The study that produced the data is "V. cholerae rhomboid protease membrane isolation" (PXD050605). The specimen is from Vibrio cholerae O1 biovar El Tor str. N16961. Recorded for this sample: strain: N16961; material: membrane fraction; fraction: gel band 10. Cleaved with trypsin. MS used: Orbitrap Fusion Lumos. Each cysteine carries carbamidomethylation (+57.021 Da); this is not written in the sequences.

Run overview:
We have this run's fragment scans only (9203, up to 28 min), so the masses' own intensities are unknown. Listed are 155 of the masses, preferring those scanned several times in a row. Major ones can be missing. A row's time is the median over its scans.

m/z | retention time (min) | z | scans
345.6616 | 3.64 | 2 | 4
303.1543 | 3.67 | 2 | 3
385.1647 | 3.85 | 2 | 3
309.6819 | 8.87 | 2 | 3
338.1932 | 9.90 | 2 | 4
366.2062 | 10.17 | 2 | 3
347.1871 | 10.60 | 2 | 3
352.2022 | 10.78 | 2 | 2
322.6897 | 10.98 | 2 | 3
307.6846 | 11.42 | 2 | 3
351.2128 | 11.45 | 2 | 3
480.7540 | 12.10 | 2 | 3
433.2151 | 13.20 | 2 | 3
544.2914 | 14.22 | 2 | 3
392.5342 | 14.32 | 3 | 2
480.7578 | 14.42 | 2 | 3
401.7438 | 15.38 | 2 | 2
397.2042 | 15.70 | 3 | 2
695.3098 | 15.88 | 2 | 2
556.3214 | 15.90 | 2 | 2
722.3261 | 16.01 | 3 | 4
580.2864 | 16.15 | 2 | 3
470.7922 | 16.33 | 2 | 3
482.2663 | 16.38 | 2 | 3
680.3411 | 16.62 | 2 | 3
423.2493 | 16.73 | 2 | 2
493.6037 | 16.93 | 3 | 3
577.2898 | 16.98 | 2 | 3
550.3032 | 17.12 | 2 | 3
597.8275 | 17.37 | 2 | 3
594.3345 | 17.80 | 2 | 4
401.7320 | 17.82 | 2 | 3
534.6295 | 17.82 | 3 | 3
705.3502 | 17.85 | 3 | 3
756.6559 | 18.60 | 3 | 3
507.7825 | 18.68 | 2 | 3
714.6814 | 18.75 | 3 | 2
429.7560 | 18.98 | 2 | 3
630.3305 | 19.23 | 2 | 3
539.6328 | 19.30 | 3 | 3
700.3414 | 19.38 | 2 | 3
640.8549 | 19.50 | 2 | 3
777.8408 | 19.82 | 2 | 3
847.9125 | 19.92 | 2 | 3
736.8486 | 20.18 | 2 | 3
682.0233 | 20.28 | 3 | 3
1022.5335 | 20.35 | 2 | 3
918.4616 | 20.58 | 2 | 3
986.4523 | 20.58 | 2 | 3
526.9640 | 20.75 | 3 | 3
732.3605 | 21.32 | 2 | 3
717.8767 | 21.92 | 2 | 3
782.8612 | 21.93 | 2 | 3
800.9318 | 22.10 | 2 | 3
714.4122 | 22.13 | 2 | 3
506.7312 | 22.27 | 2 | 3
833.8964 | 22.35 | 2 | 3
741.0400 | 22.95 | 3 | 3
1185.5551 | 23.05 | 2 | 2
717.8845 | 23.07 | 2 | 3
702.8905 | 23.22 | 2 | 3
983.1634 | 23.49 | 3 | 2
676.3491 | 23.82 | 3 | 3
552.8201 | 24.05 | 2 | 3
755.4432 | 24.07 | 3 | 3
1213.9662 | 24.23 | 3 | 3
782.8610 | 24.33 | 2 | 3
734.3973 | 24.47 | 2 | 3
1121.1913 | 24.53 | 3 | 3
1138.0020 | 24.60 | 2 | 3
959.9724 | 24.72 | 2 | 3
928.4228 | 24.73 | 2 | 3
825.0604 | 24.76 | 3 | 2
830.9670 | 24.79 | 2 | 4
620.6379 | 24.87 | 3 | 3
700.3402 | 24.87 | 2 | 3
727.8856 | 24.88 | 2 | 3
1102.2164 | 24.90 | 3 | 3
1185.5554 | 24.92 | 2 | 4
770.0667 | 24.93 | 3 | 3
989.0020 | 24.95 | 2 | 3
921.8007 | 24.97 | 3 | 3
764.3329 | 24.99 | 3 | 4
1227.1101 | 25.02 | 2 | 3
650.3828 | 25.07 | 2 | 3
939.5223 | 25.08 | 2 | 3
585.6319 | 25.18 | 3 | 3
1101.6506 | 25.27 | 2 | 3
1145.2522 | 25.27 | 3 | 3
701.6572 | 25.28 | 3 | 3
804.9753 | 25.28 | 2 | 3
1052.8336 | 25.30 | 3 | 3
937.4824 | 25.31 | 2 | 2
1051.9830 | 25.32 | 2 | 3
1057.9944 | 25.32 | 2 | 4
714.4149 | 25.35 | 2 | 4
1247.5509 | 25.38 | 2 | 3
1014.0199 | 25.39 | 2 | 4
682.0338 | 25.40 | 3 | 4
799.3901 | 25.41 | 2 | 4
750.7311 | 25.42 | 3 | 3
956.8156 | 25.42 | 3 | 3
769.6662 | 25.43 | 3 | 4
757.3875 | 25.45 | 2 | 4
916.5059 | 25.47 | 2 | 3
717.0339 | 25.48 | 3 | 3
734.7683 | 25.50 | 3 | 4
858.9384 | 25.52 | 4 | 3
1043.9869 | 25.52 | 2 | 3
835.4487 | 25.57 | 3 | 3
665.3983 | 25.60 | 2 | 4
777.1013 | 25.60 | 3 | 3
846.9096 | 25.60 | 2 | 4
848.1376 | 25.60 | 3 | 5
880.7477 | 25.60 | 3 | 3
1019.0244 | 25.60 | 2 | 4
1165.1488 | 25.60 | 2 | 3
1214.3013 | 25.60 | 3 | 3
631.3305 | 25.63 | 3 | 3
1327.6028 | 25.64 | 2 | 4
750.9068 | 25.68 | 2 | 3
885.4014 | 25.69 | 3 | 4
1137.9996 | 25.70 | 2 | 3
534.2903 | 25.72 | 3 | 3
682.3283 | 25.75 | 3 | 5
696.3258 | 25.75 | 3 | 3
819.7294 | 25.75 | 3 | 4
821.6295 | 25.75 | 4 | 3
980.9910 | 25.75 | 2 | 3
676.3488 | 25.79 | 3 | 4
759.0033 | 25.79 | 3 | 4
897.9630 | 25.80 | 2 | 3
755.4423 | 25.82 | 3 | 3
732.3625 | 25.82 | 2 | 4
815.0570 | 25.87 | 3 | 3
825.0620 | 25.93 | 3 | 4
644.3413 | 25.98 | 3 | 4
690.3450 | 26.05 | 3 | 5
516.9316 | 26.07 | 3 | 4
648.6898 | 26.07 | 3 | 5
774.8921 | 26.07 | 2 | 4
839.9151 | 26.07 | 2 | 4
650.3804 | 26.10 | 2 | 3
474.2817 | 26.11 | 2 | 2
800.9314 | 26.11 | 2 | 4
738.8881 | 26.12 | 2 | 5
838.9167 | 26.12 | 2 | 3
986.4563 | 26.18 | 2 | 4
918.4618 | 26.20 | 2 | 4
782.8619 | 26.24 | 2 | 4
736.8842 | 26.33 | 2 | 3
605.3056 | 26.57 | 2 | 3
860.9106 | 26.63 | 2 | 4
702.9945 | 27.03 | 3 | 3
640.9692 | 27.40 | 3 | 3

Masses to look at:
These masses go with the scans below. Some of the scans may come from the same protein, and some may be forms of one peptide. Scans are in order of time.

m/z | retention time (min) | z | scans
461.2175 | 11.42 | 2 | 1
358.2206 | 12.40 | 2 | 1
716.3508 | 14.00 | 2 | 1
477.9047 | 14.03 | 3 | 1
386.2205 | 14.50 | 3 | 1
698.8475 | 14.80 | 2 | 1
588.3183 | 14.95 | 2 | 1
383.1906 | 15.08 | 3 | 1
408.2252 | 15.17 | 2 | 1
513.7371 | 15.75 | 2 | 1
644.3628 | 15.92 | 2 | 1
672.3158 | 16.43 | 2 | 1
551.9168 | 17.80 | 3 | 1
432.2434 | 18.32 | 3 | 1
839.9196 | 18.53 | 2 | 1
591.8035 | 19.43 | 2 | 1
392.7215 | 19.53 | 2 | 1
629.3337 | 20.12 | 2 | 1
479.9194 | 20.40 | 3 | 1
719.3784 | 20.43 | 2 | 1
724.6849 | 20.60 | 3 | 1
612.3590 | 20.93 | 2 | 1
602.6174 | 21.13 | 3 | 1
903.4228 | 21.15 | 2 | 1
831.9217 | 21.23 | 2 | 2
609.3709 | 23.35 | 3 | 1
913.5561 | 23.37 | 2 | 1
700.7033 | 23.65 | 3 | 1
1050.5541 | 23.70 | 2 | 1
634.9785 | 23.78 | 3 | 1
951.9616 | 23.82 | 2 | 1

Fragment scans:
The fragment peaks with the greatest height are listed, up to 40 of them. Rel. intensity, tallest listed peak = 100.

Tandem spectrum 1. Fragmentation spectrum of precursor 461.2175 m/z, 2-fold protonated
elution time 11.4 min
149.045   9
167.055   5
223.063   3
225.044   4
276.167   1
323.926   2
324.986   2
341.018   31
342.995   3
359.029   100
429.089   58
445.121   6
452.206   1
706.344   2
Putative peptide: QSSDDLTR
Confidence: fairly confident
Source protein: Methyl-accepting chemotaxis protein (VC_A0906, Q9KL42)
Fragment assignments: 276.167 = y2; 452.206 = prec-H2O++; 706.344 = y6

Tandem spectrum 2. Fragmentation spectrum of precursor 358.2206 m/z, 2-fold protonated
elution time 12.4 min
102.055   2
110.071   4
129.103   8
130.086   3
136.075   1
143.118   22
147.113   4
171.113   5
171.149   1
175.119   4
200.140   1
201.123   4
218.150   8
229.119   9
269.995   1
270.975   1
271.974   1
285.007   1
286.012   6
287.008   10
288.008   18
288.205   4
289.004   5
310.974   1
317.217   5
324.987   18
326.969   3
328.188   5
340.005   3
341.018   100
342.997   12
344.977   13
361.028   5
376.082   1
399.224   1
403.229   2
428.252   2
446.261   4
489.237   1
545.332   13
Putative peptide: AVVEVAK
Confidence: confident
Source protein: RNA polymerase sigma factor RpoD (rpoD, Q9KUK1)
Fragment assignments: 102.055 = imm E; 129.103 = y1-H2O; 130.086 = y1-NH3; 143.118 = a2; 147.113 = y1; 171.113 = b2; 200.140 = y2-H2O; 201.123 = y2-NH3; 218.150 = y2; 317.217 = y3; 328.188 = int(VVE); 399.224 = b4; 428.252 = y4-H2O; 446.261 = y4; 545.332 = y5

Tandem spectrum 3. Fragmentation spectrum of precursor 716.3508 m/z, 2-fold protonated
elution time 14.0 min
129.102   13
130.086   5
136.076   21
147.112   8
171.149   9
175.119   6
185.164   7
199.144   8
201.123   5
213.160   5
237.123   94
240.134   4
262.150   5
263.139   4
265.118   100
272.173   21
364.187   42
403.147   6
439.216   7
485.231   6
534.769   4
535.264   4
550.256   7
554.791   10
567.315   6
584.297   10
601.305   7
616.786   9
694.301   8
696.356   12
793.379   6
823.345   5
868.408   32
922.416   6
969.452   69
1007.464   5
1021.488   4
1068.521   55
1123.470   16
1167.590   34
Putative peptide: TYVVTGDEKYEK
Confidence: confident
Source protein: Methyl-accepting chemotaxis protein (VC_A0906, Q9KL42)
Fragment assignments: 129.102 = y1-H2O; 130.086 = y1-NH3; 136.076 = imm Y; 147.112 = y1; 171.149 = int(VV-CO); 199.144 = int(VV); 201.123 = int(VT); 237.123 = a2; 263.139 = int(YV); 265.118 = b2; 364.187 = b3; 403.147 = int(TGDE); 439.216 = y3; 485.231 = y8++; 534.769 = y9++; 567.315 = y4; 584.297 = y10++; 696.356 = y5; 793.379 = y6-H2O; 868.408 = y7; 969.452 = y8; 1068.521 = y9; 1167.590 = y10

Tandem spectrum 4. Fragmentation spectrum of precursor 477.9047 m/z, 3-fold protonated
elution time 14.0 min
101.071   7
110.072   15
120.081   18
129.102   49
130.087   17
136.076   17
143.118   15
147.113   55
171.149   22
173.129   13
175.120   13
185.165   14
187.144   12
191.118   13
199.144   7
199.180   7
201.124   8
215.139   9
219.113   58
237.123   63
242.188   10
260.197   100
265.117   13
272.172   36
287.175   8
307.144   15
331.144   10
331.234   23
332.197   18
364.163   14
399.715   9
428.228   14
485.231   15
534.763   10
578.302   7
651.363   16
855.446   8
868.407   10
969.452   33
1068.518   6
Same neutral mass as scan 3, in a different charge state and at about the same time. Recurring here: scan 3's b2, y1, y7, y8, y8++, y9 and y9++.
Putative peptide: TYVVTGDEKYEK
Confidence: fairly confident
Source protein: Methyl-accepting chemotaxis protein (VC_A0906, Q9KL42)
Fragment assignments: 129.102 = y1-H2O; 130.087 = y1-NH3; 136.076 = imm Y; 147.113 = y1; 237.123 = a2; 265.117 = b2; 485.231 = y8++; 534.763 = y9++; 868.407 = y7; 969.452 = y8; 1068.518 = y9

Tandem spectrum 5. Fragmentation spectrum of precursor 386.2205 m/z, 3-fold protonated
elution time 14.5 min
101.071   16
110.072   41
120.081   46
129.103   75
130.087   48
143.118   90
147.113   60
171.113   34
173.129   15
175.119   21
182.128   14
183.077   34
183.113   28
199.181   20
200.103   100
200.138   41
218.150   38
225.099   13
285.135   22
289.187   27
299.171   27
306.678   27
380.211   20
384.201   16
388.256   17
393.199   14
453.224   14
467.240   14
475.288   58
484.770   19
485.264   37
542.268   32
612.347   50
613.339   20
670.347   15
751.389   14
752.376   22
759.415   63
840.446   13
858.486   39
Putative peptide: VAQVFHSVAAK
Confidence: confident
Source protein: Ubiquinone/menaquinone biosynthesis C-methyltransferase UbiE (ubiE, Q9KVQ6)
Fragment assignments: 101.071 = imm Q; 110.072 = imm H; 120.081 = imm F; 129.103 = y1-H2O; 130.087 = y1-NH3; 143.118 = a2; 147.113 = y1; 171.113 = b2; 200.103 = int(AQ); 200.138 = y2-H2O; 218.150 = y2; 225.099 = int(HS); 285.135 = int(FH); 289.187 = y3; 299.171 = b3; 306.678 = y6++; 380.211 = y7++; 384.201 = int(VFH); 388.256 = y4; 475.288 = y5; 484.770 = y9-H2O++; 485.264 = y9-NH3++; 612.347 = y6; 751.389 = b7-H2O; 752.376 = b7-NH3; 759.415 = y7; 858.486 = y8

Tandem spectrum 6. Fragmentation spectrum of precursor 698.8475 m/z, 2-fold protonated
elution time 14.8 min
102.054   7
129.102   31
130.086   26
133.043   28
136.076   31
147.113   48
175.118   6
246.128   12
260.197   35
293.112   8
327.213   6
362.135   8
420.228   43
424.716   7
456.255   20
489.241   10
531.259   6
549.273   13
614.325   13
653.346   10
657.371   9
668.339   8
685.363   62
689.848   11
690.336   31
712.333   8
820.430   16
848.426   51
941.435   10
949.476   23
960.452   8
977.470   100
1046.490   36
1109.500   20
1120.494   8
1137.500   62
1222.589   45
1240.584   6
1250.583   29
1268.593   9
Putative peptide: RAVEGTAYECLK
Confidence: confident
Source protein: Large ribosomal subunit protein uL10 (rplJ, Q9KV32)
Fragment assignments: 102.054 = imm E; 129.102 = y1-H2O; 130.086 = y1-NH3; 133.043 = imm C(cam); 136.076 = imm Y; 147.113 = y1; 260.197 = y2; 293.112 = int(YE); 327.213 = b3; 420.228 = y3; 424.716 = b8++; 456.255 = b4; 489.241 = b9++; 531.259 = y4-H2O; 549.273 = y4; 614.325 = b6; 657.371 = a7; 668.339 = b7-NH3; 685.363 = b7; 689.848 = prec-H2O++; 690.336 = prec-NH3++; 712.333 = y5; 820.430 = a8; 848.426 = b8; 941.435 = y8; 949.476 = a9; 977.470 = b9; 1109.500 = a10; 1137.500 = b10; 1222.589 = y11-H2O; 1240.584 = y11; 1250.583 = b11

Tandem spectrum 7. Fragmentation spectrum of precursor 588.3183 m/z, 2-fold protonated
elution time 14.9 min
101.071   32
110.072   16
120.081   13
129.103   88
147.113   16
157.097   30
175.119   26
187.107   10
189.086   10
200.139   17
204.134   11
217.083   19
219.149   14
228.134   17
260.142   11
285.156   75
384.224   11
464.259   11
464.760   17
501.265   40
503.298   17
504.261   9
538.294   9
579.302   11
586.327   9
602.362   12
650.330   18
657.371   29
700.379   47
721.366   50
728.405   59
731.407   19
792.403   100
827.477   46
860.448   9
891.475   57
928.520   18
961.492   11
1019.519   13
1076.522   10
Putative peptide: GVQVAAM[+15.9949]TNLR
Confidence: fairly confident
Source protein: Large ribosomal subunit protein uL10 (rplJ, Q9KV32)
Fragment assignments: 101.071 = imm Q; 129.103 = a2; 157.097 = b2; 175.119 = y1; 200.139 = int(VQ-CO); 228.134 = int(VQ); 285.156 = b3; 384.224 = b4; 501.265 = y9-H2O++; 503.298 = y4; 586.327 = y5-CH4SO; 650.330 = y5; 657.371 = y6-CH4SO; 721.366 = y6; 728.405 = y7-CH4SO; 792.403 = y7; 827.477 = y8-CH4SO; 891.475 = y8

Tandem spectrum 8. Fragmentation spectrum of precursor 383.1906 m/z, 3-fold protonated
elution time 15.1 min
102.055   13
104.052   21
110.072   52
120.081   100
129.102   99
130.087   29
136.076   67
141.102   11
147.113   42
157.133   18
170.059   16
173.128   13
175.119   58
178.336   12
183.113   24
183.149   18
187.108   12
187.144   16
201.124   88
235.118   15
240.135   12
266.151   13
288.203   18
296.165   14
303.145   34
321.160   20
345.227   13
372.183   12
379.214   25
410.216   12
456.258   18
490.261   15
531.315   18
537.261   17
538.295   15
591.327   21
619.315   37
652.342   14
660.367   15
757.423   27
Putative peptide: MQMPEDKIR
Confidence: confident
Source protein: RNA polymerase sigma factor RpoD (rpoD, Q9KUK1)
Fragment assignments: 102.055 = imm E; 104.052 = imm M; 175.119 = y1; 288.203 = y2; 379.214 = y6++; 660.367 = y5; 757.423 = y6

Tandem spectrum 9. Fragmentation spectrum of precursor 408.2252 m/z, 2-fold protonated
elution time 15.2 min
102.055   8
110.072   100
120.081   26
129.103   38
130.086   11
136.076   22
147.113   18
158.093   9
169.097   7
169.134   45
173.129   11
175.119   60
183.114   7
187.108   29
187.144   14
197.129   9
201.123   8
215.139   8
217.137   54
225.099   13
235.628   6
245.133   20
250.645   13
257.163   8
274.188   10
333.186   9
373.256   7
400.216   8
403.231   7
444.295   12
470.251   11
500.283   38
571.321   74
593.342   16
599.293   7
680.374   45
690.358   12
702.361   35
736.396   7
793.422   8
Putative peptide: IMAPIDR
Confidence: confident
Source protein: Methyl-accepting chemotaxis protein (VC_A0906, Q9KL42)
Fragment assignments: 158.093 = y1-NH3; 175.119 = y1; 217.137 = a2; 245.133 = b2; 250.645 = y4++; 403.231 = y3; 500.283 = y4; 571.321 = y5; 702.361 = y6

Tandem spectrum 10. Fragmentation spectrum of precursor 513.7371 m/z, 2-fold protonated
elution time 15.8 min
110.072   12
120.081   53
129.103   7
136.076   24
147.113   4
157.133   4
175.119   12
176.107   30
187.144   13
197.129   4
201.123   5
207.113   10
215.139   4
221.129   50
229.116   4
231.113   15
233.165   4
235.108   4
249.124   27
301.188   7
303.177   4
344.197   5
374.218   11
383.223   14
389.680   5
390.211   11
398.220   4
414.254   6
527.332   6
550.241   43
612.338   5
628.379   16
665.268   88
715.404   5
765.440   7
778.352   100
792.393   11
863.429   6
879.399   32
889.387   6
Putative peptide: FTIDCSGAR
Confidence: confident
Source protein: Ubiquinone/menaquinone biosynthesis C-methyltransferase UbiE (ubiE, Q9KVQ6)
Fragment assignments: 120.081 = imm F; 175.119 = y1; 187.144 = int(TI-CO); 197.129 = int(TI-H2O); 201.123 = int(ID-CO); 215.139 = int(TI); 221.129 = a2; 229.116 = int(ID); 231.113 = b2-H2O; 249.124 = b2; 303.177 = y3; 344.197 = b3-H2O; 389.680 = y7++; 390.211 = y4; 550.241 = y5; 665.268 = y6; 778.352 = y7; 879.399 = y8

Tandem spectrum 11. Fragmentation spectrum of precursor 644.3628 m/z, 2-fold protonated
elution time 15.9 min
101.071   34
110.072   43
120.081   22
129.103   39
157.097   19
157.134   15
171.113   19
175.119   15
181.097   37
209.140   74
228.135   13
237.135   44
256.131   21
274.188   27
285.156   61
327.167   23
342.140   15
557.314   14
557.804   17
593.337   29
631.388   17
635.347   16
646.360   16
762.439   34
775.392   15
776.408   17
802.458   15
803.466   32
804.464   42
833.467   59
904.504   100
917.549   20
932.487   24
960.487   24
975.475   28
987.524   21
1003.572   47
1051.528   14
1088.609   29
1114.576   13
Compared with scan 7, this peptide measures about 112.09 Da heavier. Shared peaks include that scan's b2 and b3. Shifted by that mass: scan 7's y6 to 833.467 (y7 here), y7 to 904.504 (y8 here), y8 to 1003.572 (y9 here).
Putative peptide: GVQVAAMTNLRK
Confidence: confident
Source protein: Large ribosomal subunit protein uL10 (rplJ, Q9KV32)
Fragment assignments: 101.071 = imm Q; 129.103 = a2; 157.097 = b2; 285.156 = b3; 557.314 = y10-H2O++; 557.804 = y10-NH3++; 631.388 = y5; 833.467 = y7; 904.504 = y8; 1003.572 = y9

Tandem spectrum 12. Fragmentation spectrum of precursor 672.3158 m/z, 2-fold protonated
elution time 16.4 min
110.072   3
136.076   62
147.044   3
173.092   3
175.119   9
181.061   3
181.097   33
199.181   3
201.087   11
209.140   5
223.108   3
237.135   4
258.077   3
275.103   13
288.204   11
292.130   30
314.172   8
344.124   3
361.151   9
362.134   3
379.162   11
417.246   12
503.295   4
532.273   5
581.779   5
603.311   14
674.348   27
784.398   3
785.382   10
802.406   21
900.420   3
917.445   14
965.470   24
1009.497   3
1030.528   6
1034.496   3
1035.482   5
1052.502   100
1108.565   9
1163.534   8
Putative peptide: YQSYQAADELR
Confidence: confident
Source protein: Methyl-accepting chemotaxis protein (VC_A0906, Q9KL42)
Fragment assignments: 136.076 = imm Y; 175.119 = y1; 275.103 = b2-NH3; 288.204 = y2; 292.130 = b2; 361.151 = b3-H2O; 362.134 = b3-NH3; 379.162 = b3; 417.246 = y3; 532.273 = y4; 581.779 = y10-H2O++; 603.311 = y5; 674.348 = y6; 784.398 = y7-H2O; 785.382 = y7-NH3; 802.406 = y7; 965.470 = y8; 1034.496 = y9-H2O; 1035.482 = y9-NH3; 1052.502 = y9; 1163.534 = y10-NH3
Another precursor seems to contribute: AEIINQGDINTR [z=2] - 201.087 = b2; 314.172 = b3; 503.295 = y4; 917.445 = y8; 1030.528 = y9

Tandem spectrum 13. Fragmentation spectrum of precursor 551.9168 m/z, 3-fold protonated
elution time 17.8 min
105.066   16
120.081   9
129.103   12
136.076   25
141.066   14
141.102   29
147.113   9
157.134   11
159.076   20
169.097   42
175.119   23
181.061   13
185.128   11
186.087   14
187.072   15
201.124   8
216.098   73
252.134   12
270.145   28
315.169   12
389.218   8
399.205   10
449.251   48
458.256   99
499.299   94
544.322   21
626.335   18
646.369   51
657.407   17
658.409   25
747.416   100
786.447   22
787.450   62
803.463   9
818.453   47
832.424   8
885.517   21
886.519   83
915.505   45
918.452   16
Putative peptide: YDIM[+15.9949]NDLM[+15.9949]SGGIHR
Confidence: tentative
Source protein: Ubiquinone/menaquinone biosynthesis C-methyltransferase UbiE (ubiE, Q9KVQ6), if the peptide is right
Fragment assignments: 136.076 = imm Y; 175.119 = y1; 626.335 = y6
Another precursor seems to contribute: SQVEIANLAR [z=2] - 216.098 = b2; 315.169 = b3; 544.322 = y5; 657.407 = y6; 786.447 = y7; 885.517 = y8

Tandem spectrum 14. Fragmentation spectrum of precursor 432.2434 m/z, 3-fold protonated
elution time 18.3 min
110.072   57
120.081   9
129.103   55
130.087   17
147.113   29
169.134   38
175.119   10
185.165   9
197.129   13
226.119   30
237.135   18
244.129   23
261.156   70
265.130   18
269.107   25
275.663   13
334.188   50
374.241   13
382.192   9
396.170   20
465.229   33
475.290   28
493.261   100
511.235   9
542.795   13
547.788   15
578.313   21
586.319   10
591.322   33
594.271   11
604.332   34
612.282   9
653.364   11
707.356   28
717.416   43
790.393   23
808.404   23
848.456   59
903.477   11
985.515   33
Putative peptide: IPVHMIETINK
Confidence: confident
Source protein: RNA polymerase sigma factor RpoD (rpoD, Q9KUK1)
Fragment assignments: 110.072 = imm H; 129.103 = y1-H2O; 130.087 = y1-NH3; 147.113 = y1; 169.134 = int(PV-CO); 197.129 = int(PV); 237.135 = int(VH); 244.129 = y2-NH3; 261.156 = y2; 269.107 = int(HM); 334.188 = int(PVH); 374.241 = y3; 382.192 = int(HMI); 465.229 = int(PVHM); 475.290 = y4; 493.261 = y8++; 511.235 = int(HMIE); 542.795 = y9++; 578.313 = b5; 586.319 = y5-H2O; 591.322 = y10++; 604.332 = y5; 707.356 = int(PVHMIE); 717.416 = y6; 848.456 = y7; 903.477 = b8-H2O; 985.515 = y8

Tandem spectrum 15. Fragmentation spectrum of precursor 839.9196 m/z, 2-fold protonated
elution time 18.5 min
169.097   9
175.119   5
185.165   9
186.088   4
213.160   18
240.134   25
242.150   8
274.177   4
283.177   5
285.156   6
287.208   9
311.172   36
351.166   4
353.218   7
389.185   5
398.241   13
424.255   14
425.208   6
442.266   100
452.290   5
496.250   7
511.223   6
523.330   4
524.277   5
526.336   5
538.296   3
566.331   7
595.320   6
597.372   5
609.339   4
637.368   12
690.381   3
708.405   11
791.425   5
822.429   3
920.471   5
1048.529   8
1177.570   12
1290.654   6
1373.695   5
Putative peptide: LQM[+15.9949]IEQETSLSVER
Confidence: fairly confident
Source protein: RNA polymerase sigma factor RpoD (rpoD, Q9KUK1)
Fragment assignments: 175.119 = y1; 242.150 = b2; 389.185 = b3; 690.381 = y6; 791.425 = y7; 920.471 = y8; 1048.529 = y9; 1177.570 = y10; 1290.654 = y11; 1373.695 = y12-CH4SO

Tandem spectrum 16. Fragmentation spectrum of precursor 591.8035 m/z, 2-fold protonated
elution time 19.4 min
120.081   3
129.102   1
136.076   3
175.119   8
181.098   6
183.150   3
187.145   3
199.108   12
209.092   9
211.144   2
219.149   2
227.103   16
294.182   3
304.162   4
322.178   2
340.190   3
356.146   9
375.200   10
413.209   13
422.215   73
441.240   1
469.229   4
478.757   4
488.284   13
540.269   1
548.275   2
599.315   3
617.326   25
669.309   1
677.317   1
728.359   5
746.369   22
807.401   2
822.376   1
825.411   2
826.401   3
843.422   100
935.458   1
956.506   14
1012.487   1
Putative peptide: EPLPEELAER
Confidence: confident
Source protein: RNA polymerase sigma factor RpoD (rpoD, Q9KUK1)
Fragment assignments: 175.119 = y1; 183.150 = int(PL-CO); 199.108 = a2; 209.092 = b2-H2O; 211.144 = int(PL); 227.103 = b2; 304.162 = y2; 322.178 = b3-H2O; 340.190 = b3; 356.146 = int(PEE); 375.200 = y3; 413.209 = y7-H2O++; 422.215 = y7++; 469.229 = int(LPEE); 478.757 = y8++; 488.284 = y4; 540.269 = int(PEELA); 548.275 = b5-H2O; 599.315 = y5-H2O; 617.326 = y5; 669.309 = int(PEELAE); 677.317 = b6-H2O; 728.359 = y6-H2O; 746.369 = y6; 825.411 = y7-H2O; 826.401 = y7-NH3; 843.422 = y7; 956.506 = y8

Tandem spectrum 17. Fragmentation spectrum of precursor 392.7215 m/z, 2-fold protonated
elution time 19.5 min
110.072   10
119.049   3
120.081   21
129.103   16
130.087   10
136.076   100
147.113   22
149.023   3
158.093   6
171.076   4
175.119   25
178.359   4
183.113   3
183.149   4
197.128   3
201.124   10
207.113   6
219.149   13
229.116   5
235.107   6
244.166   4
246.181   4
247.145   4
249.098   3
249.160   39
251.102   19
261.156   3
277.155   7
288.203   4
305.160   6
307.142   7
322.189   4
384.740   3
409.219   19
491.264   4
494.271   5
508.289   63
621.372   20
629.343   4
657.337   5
Putative peptide: unidentified

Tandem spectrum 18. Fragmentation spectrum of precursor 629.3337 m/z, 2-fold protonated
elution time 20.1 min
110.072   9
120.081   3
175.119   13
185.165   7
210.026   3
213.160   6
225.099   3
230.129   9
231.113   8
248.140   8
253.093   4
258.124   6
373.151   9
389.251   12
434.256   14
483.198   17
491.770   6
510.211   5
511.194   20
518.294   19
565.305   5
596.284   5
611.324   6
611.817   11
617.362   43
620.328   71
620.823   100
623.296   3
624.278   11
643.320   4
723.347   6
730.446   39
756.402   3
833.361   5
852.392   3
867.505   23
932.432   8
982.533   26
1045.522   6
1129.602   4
Putative peptide: QFDHLVETLR
Confidence: confident
Source protein: RNA polymerase sigma factor RpoD (rpoD, Q9KUK1)
Fragment assignments: 110.072 = imm H; 120.081 = imm F; 175.119 = y1; 185.165 = int(LV-CO); 213.160 = int(LV); 225.099 = int(DH-CO); 248.140 = a2; 253.093 = int(DH); 258.124 = b2-H2O; 373.151 = b3-H2O; 389.251 = y3; 434.256 = y7++; 491.770 = y8++; 510.211 = b4-H2O; 511.194 = b4-NH3; 518.294 = y4; 565.305 = y9++; 617.362 = y5; 620.328 = prec-H2O++; 620.823 = prec-NH3++; 623.296 = b5-H2O; 624.278 = b5-NH3; 723.347 = b6-NH3; 730.446 = y6; 852.392 = b7-NH3; 867.505 = y7; 982.533 = y8; 1129.602 = y9

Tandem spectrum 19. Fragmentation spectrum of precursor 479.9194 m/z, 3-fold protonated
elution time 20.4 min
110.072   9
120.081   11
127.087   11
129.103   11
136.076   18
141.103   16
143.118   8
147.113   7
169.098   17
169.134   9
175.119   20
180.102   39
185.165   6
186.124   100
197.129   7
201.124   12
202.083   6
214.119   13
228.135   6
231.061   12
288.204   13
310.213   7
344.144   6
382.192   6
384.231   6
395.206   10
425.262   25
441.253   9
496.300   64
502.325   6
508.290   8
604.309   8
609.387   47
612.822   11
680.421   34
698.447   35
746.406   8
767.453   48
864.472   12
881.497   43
Putative peptide: NVDDLNSAIAHIR
Confidence: confident
Source protein: Methyl-accepting chemotaxis protein (VC_A0906, Q9KL42)
Fragment assignments: 110.072 = imm H; 175.119 = y1; 186.124 = a2; 202.083 = int(NS); 214.119 = b2; 228.135 = int(LN); 231.061 = int(DD); 288.204 = y2; 344.144 = int(DDL); 384.231 = y7++; 425.262 = y3; 441.253 = y8++; 496.300 = y4; 604.309 = y11-NH3++; 609.387 = y5; 612.822 = y11++; 680.421 = y6; 767.453 = y7; 864.472 = y8-NH3; 881.497 = y8

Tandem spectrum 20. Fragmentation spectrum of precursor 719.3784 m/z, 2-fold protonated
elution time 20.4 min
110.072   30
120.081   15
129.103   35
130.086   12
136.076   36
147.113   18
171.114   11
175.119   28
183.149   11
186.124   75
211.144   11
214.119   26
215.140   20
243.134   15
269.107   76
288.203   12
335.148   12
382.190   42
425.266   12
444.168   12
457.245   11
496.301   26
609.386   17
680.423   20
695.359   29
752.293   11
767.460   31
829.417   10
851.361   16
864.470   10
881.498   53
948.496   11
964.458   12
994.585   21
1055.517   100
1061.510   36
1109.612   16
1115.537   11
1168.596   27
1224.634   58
Same neutral mass as scan 19, in a different charge state and at about the same time. Shared peaks include scan 19's y1, y2, y3, y4, y5, y6, y7 and y8.
Putative peptide: NVDDLNSAIAHIR
Confidence: confident
Source protein: Methyl-accepting chemotaxis protein (VC_A0906, Q9KL42)
Fragment assignments: 110.072 = imm H; 175.119 = y1; 186.124 = a2; 214.119 = b2; 288.203 = y2; 425.266 = y3; 444.168 = b4; 496.301 = y4; 609.386 = y5; 680.423 = y6; 767.460 = y7; 864.470 = y8-NH3; 881.498 = y8; 994.585 = y9; 1109.612 = y10; 1224.634 = y11

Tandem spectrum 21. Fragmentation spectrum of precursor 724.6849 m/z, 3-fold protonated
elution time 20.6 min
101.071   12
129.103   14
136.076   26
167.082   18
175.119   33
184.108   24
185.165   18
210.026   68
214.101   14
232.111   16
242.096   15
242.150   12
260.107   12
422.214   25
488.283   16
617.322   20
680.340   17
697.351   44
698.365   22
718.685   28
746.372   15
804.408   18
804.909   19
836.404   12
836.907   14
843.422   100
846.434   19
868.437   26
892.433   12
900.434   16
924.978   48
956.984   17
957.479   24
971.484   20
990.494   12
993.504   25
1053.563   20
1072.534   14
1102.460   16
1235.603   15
Against scan 16, the neutral mass is about 989.44 Da heavier. The peaks in common include that scan's y1, y4, y5, y6, y7 and y7++.
Putative peptide: QMLQEM[+15.9949]GREPLPEELAER
Confidence: confident
Source protein: RNA polymerase sigma factor RpoD (rpoD, Q9KUK1)
Fragment assignments: 101.071 = a1; 175.119 = y1; 232.111 = a2; 242.096 = b2-H2O; 242.150 = int(LQ); 260.107 = b2; 422.214 = y7++; 488.283 = y4; 617.322 = y5; 698.365 = y12++; 718.685 = prec-H2O+++; 746.372 = y6; 804.408 = y14-CH4SO++; 804.909 = y14-CH4SO++ isotope; 836.404 = y14++; 836.907 = y14++ isotope; 843.422 = y7; 868.437 = y15-CH4SO++; 900.434 = y15++; 924.978 = y16-CH4SO++; 956.984 = y16++; 957.479 = y16++ isotope; 1053.563 = y9; 1102.460 = b9-NH3

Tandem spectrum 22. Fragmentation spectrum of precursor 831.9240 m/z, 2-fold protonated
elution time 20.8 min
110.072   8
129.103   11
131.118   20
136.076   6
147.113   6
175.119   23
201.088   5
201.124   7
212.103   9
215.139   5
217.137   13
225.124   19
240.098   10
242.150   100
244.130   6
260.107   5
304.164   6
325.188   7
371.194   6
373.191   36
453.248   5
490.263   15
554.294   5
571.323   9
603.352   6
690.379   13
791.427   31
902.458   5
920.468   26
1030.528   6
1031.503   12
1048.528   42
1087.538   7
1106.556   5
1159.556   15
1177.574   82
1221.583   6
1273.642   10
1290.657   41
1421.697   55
Against scan 15, the neutral mass is about 15.99 Da lighter. Recurring here: that scan's b2, y1, y6, y7, y8, y9, y10 and y11. Shifted by that mass: scan 15's b3 to 373.191.
Putative peptide: LQMIEQETSLSVER
Confidence: confident
Source protein: RNA polymerase sigma factor RpoD (rpoD, Q9KUK1)
Fragment assignments: 175.119 = y1; 201.124 = int(SL); 225.124 = b2-NH3; 242.150 = b2; 260.107 = int(QM); 304.164 = y2; 371.194 = int(IEQ); 373.191 = b3; 490.263 = y4; 603.352 = y5; 690.379 = y6; 791.427 = y7; 902.458 = y8-H2O; 920.468 = y8; 1031.503 = y9-NH3; 1048.528 = y9; 1159.556 = y10-H2O; 1177.574 = y10; 1290.657 = y11; 1421.697 = y12

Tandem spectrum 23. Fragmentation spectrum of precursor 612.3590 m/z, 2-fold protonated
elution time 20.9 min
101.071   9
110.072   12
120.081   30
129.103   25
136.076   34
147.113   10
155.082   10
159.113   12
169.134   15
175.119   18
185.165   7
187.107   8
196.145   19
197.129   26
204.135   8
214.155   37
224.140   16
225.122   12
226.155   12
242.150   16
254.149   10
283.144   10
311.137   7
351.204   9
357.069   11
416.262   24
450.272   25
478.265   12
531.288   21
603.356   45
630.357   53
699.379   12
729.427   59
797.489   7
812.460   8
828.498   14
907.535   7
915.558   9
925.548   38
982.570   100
Putative peptide: QLGPVVVDLQR
Confidence: confident
Source protein: Methyl-accepting chemotaxis protein (VC_A0906, Q9KL42)
Fragment assignments: 101.071 = a1; 155.082 = int(GP); 169.134 = int(PV-CO); 175.119 = y1; 197.129 = int(PV); 214.155 = a2; 224.140 = b2-H2O; 225.122 = b2-NH3; 242.150 = b2; 254.149 = int(GPV); 416.262 = y3; 478.265 = b5-NH3; 531.288 = y4; 603.356 = prec-H2O++; 630.357 = y5; 729.427 = y6; 828.498 = y7; 907.535 = y8-H2O; 925.548 = y8; 982.570 = y9

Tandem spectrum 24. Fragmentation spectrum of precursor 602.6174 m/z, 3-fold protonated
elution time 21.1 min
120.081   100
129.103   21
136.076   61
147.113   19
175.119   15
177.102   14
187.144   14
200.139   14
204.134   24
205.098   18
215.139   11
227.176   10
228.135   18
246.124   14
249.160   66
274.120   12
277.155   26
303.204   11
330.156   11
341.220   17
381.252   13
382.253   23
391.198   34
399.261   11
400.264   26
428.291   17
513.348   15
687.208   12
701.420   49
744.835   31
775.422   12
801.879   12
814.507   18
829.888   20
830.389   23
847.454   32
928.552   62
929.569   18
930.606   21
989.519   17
Putative peptide: FGIDMNTDHTLEEVGK
Confidence: fairly confident
Source protein: RNA polymerase sigma factor RpoD (rpoD, Q9KUK1)
Fragment assignments: 120.081 = imm F; 129.103 = y1-H2O; 147.113 = y1; 177.102 = a2; 204.134 = y2; 205.098 = b2; 303.204 = y3; 744.835 = y13++; 775.422 = y7; 829.888 = y15++; 830.389 = y15++ isotope

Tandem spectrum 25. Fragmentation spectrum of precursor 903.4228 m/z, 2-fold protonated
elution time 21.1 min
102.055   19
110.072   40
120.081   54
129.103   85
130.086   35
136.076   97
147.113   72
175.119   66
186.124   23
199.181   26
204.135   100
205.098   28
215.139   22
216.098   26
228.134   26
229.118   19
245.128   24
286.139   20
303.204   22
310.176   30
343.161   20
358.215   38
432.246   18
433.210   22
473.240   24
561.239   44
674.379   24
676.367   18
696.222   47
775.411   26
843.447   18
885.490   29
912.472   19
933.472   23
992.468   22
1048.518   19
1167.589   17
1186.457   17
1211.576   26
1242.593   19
Same neutral mass as scan 24, in a different charge state and at about the same time. Recurring here: that scan's b2, y1, y2 and y3.
Putative peptide: FGIDMNTDHTLEEVGK
Confidence: confident
Source protein: RNA polymerase sigma factor RpoD (rpoD, Q9KUK1)
Fragment assignments: 102.055 = imm E; 110.072 = imm H; 120.081 = imm F; 129.103 = y1-H2O; 130.086 = y1-NH3; 147.113 = y1; 186.124 = y2-H2O; 204.135 = y2; 205.098 = b2; 286.139 = int(GID); 303.204 = y3; 432.246 = y4; 433.210 = b4; 674.379 = y6; 1242.593 = y11

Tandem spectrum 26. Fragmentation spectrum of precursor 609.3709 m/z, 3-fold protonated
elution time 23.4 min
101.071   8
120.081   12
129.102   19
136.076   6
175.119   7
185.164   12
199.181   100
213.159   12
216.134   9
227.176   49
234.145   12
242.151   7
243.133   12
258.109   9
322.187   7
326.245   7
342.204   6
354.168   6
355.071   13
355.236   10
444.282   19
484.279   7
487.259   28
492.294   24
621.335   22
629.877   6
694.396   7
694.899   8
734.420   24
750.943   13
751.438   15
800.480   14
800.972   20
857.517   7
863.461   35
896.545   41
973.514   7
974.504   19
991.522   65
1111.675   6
Putative peptide: LLVLEFSKPILEPLSK
Confidence: confident
Source protein: Ubiquinone/menaquinone biosynthesis C-methyltransferase UbiE (ubiE, Q9KVQ6)
Fragment assignments: 120.081 = imm F; 129.102 = y1-H2O; 185.164 = int(LV-CO); 199.181 = a2; 213.159 = int(LV); 216.134 = y2-H2O; 227.176 = b2; 234.145 = y2; 243.133 = int(LE); 326.245 = b3; 342.204 = int(VLE); 444.282 = y4; 629.877 = y11++; 694.396 = y12++; 694.899 = y12++ isotope; 750.943 = y13++; 751.438 = y13++ isotope; 800.480 = y14++; 896.545 = y8; 1111.675 = y10
Another precursor seems to contribute: IIQELEGLFR [z=2] - 175.119 = y1; 322.187 = y2; 355.236 = b3; 484.279 = b4; 492.294 = y4; 621.335 = y5; 734.420 = y6; 863.461 = y7; 991.522 = y8

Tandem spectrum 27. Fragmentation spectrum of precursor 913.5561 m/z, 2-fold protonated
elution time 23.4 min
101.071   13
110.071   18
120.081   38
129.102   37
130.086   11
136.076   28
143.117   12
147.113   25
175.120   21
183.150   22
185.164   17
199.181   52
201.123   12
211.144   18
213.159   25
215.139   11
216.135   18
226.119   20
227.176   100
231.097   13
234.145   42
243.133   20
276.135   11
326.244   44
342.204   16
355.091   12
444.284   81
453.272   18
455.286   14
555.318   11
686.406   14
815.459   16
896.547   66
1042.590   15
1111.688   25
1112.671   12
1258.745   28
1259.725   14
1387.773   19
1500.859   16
Same neutral mass as scan 26, at another charge and at about the same time. Shared peaks include scan 26's b2, b3, y2, y4, y8 and y10.
Putative peptide: LLVLEFSKPILEPLSK
Confidence: confident
Source protein: Ubiquinone/menaquinone biosynthesis C-methyltransferase UbiE (ubiE, Q9KVQ6)
Fragment assignments: 120.081 = imm F; 129.102 = y1-H2O; 130.086 = y1-NH3; 147.113 = y1; 183.150 = int(PI-CO); 185.164 = int(LV-CO); 199.181 = a2; 201.123 = int(LS); 211.144 = int(PI); 213.159 = int(LV); 215.139 = int(LE-CO); 216.135 = y2-H2O; 227.176 = b2; 234.145 = y2; 243.133 = int(LE); 326.244 = b3; 342.204 = int(VLE); 444.284 = y4; 453.272 = int(PILE); 455.286 = int(LVLE); 555.318 = y5-H2O; 686.406 = y6; 896.547 = y8; 1111.688 = y10; 1258.745 = y11; 1387.773 = y12; 1500.859 = y13

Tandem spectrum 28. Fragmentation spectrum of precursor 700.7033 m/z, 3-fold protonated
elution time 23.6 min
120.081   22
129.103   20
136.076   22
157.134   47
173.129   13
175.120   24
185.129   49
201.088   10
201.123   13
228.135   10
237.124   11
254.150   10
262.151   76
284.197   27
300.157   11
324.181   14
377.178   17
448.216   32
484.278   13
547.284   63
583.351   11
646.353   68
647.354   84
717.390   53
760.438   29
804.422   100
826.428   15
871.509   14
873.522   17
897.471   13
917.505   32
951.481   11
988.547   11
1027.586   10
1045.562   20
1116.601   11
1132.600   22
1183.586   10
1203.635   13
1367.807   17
Putative peptide: AIVAEVNEAASGALSAVVADSR
Confidence: confident
Source protein: Large ribosomal subunit protein uL10 (rplJ, Q9KV32)
Fragment assignments: 157.134 = a2; 173.129 = int(LS-CO); 175.120 = y1; 185.129 = b2; 201.088 = int(AE); 201.123 = int(LS); 262.151 = y2; 284.197 = b3; 300.157 = int(VAE); 377.178 = y3; 448.216 = y4; 484.278 = b5; 547.284 = y5; 583.351 = b6; 646.353 = y6; 717.390 = y7; 804.422 = y8; 826.428 = b8; 897.471 = b9; 917.505 = y9; 951.481 = b10-NH3; 988.547 = y10; 1045.562 = y11; 1132.600 = y12; 1183.586 = b13; 1203.635 = y13

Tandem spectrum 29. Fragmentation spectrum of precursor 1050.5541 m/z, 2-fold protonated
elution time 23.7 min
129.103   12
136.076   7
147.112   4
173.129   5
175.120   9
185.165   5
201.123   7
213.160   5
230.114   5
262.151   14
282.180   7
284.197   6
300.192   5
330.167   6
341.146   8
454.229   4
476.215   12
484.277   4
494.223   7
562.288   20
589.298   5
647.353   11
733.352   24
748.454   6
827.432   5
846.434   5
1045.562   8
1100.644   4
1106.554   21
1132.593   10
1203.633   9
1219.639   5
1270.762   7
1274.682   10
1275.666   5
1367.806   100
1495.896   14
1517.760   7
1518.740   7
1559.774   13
Same neutral mass as scan 28, at another charge and at about the same time. Shared peaks include scan 28's b3, b5, y1, y2, y11, y12 and y13.
Putative peptide: AIVAEVNEAASGALSAVVADSR
Confidence: fairly confident
Source protein: Large ribosomal subunit protein uL10 (rplJ, Q9KV32)
Fragment assignments: 175.120 = y1; 262.151 = y2; 284.197 = b3; 484.277 = b5; 1045.562 = y11; 1132.593 = y12; 1203.633 = y13; 1274.682 = y14; 1517.760 = y16

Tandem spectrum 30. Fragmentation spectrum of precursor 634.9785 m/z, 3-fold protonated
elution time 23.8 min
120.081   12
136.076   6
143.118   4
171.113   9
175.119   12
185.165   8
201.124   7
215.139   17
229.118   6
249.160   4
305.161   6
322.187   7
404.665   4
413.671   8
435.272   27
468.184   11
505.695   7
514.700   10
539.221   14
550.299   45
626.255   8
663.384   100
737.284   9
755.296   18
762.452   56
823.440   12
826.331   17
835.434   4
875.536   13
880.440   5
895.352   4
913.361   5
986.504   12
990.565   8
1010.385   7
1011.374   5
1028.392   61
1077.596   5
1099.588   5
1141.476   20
Putative peptide: DSHQASEASDLVLDIFR
Confidence: confident
Source protein: RNA polymerase sigma factor RpoD (rpoD, Q9KUK1)
Fragment assignments: 120.081 = imm F; 175.119 = y1; 201.124 = int(DL-CO); 229.118 = int(DL); 305.161 = y2-NH3; 322.187 = y2; 404.665 = b8-H2O++; 413.671 = b8++; 435.272 = y3; 468.184 = b4; 505.695 = b10-H2O++; 514.700 = b10++; 539.221 = b5; 550.299 = y4; 626.255 = b6; 663.384 = y5; 737.284 = b7-H2O; 755.296 = b7; 762.452 = y6; 826.331 = b8; 875.536 = y7; 895.352 = b9-H2O; 913.361 = b9; 990.565 = y8; 1010.385 = b10-H2O; 1011.374 = b10-NH3; 1028.392 = b10; 1077.596 = y9; 1141.476 = b11

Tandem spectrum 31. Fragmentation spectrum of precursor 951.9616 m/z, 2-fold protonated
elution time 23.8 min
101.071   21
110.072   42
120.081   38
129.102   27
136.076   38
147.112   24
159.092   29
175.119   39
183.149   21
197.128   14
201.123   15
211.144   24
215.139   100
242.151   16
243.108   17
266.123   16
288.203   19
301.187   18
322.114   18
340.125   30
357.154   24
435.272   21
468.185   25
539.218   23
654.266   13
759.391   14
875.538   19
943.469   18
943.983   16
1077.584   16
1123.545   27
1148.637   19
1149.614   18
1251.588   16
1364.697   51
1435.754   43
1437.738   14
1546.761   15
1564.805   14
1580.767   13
Same neutral mass as scan 30, at another charge and at about the same time. The peaks in common include that scan's b4, b5, y1, y3, y7 and y9.
Putative peptide: DSHQASEASDLVLDIFR
Confidence: confident
Source protein: RNA polymerase sigma factor RpoD (rpoD, Q9KUK1)
Fragment assignments: 101.071 = imm Q; 110.072 = imm H; 120.081 = imm F; 175.119 = y1; 266.123 = int(HQ); 322.114 = b3-H2O; 340.125 = b3; 435.272 = y3; 468.185 = b4; 539.218 = b5; 875.538 = y7; 1077.584 = y9; 1148.637 = y10; 1364.697 = y12; 1435.754 = y13; 1546.761 = y14-NH3

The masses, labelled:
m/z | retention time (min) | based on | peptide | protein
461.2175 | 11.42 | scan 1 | QSSDDLTR | Methyl-accepting chemotaxis protein (Q9KL42)
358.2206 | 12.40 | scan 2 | AVVEVAK | rpoD
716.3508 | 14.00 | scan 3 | TYVVTGDEKYEK | Methyl-accepting chemotaxis protein (Q9KL42)
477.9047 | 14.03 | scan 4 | TYVVTGDEKYEK | Methyl-accepting chemotaxis protein (Q9KL42)
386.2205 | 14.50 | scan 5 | VAQVFHSVAAK | ubiE
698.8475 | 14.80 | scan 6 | RAVEGTAYECLK | rplJ
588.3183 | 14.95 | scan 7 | GVQVAAM[+15.9949]TNLR | rplJ
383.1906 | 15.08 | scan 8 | MQMPEDKIR | rpoD
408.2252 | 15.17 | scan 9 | IMAPIDR | Methyl-accepting chemotaxis protein (Q9KL42)
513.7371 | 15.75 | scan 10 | FTIDCSGAR | ubiE
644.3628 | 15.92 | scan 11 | GVQVAAMTNLRK | rplJ
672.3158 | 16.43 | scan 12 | YQSYQAADELR | Methyl-accepting chemotaxis protein (Q9KL42)
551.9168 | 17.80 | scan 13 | YDIM[+15.9949]NDLM[+15.9949]SGGIHR (uncertain) | ubiE, if the peptide is right
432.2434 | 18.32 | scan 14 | IPVHMIETINK | rpoD
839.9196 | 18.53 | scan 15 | LQM[+15.9949]IEQETSLSVER | rpoD
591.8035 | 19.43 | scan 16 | EPLPEELAER | rpoD
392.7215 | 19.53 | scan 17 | not assigned | -
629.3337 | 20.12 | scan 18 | QFDHLVETLR | rpoD
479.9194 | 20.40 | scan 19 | NVDDLNSAIAHIR | Methyl-accepting chemotaxis protein (Q9KL42)
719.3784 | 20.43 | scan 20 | NVDDLNSAIAHIR | Methyl-accepting chemotaxis protein (Q9KL42)
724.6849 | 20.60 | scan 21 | QMLQEM[+15.9949]GREPLPEELAER | rpoD
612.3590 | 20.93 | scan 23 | QLGPVVVDLQR | Methyl-accepting chemotaxis protein (Q9KL42)
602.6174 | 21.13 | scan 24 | FGIDMNTDHTLEEVGK | rpoD
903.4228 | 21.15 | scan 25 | FGIDMNTDHTLEEVGK | rpoD
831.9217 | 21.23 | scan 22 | LQMIEQETSLSVER | rpoD
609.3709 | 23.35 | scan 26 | LLVLEFSKPILEPLSK | ubiE
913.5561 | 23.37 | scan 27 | LLVLEFSKPILEPLSK | ubiE
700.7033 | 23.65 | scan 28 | AIVAEVNEAASGALSAVVADSR | rplJ
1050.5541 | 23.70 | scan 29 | AIVAEVNEAASGALSAVVADSR | rplJ
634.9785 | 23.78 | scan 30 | DSHQASEASDLVLDIFR | rpoD
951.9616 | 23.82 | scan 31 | DSHQASEASDLVLDIFR | rpoD

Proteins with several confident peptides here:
- Scans 1, 3, 4, 9, 12, 19, 20 and 23: 6 peptides of Methyl-accepting chemotaxis protein (VC_A0906, Q9KL42). These scans cover residues 43-61, 65-76, 195-201 and 554-577 of its 578 residues.
- Scans 2, 8, 14, 15, 16, 18, 21, 22, 24, 25, 30 and 31: 9 peptides of RNA polymerase sigma factor RpoD (rpoD, Q9KUK1). These scans cover residues 253-269, 277-286, 302-308, 356-369, 464-474, 481-507 and 575-590 of its 625 residues.
- Scans 5, 10, 26 and 27: 3 peptides of Ubiquinone/menaquinone biosynthesis C-methyltransferase UbiE (ubiE, Q9KVQ6). These scans cover residues 34-44, 63-71 and 175-190 of its 260 residues. Scan 13 may belong here too.
- Scans 6, 7, 11, 28 and 29: 4 peptides of Large ribosomal subunit protein uL10 (rplJ, Q9KV32). These scans cover residues 10-43 and 62-73 of its 162 residues.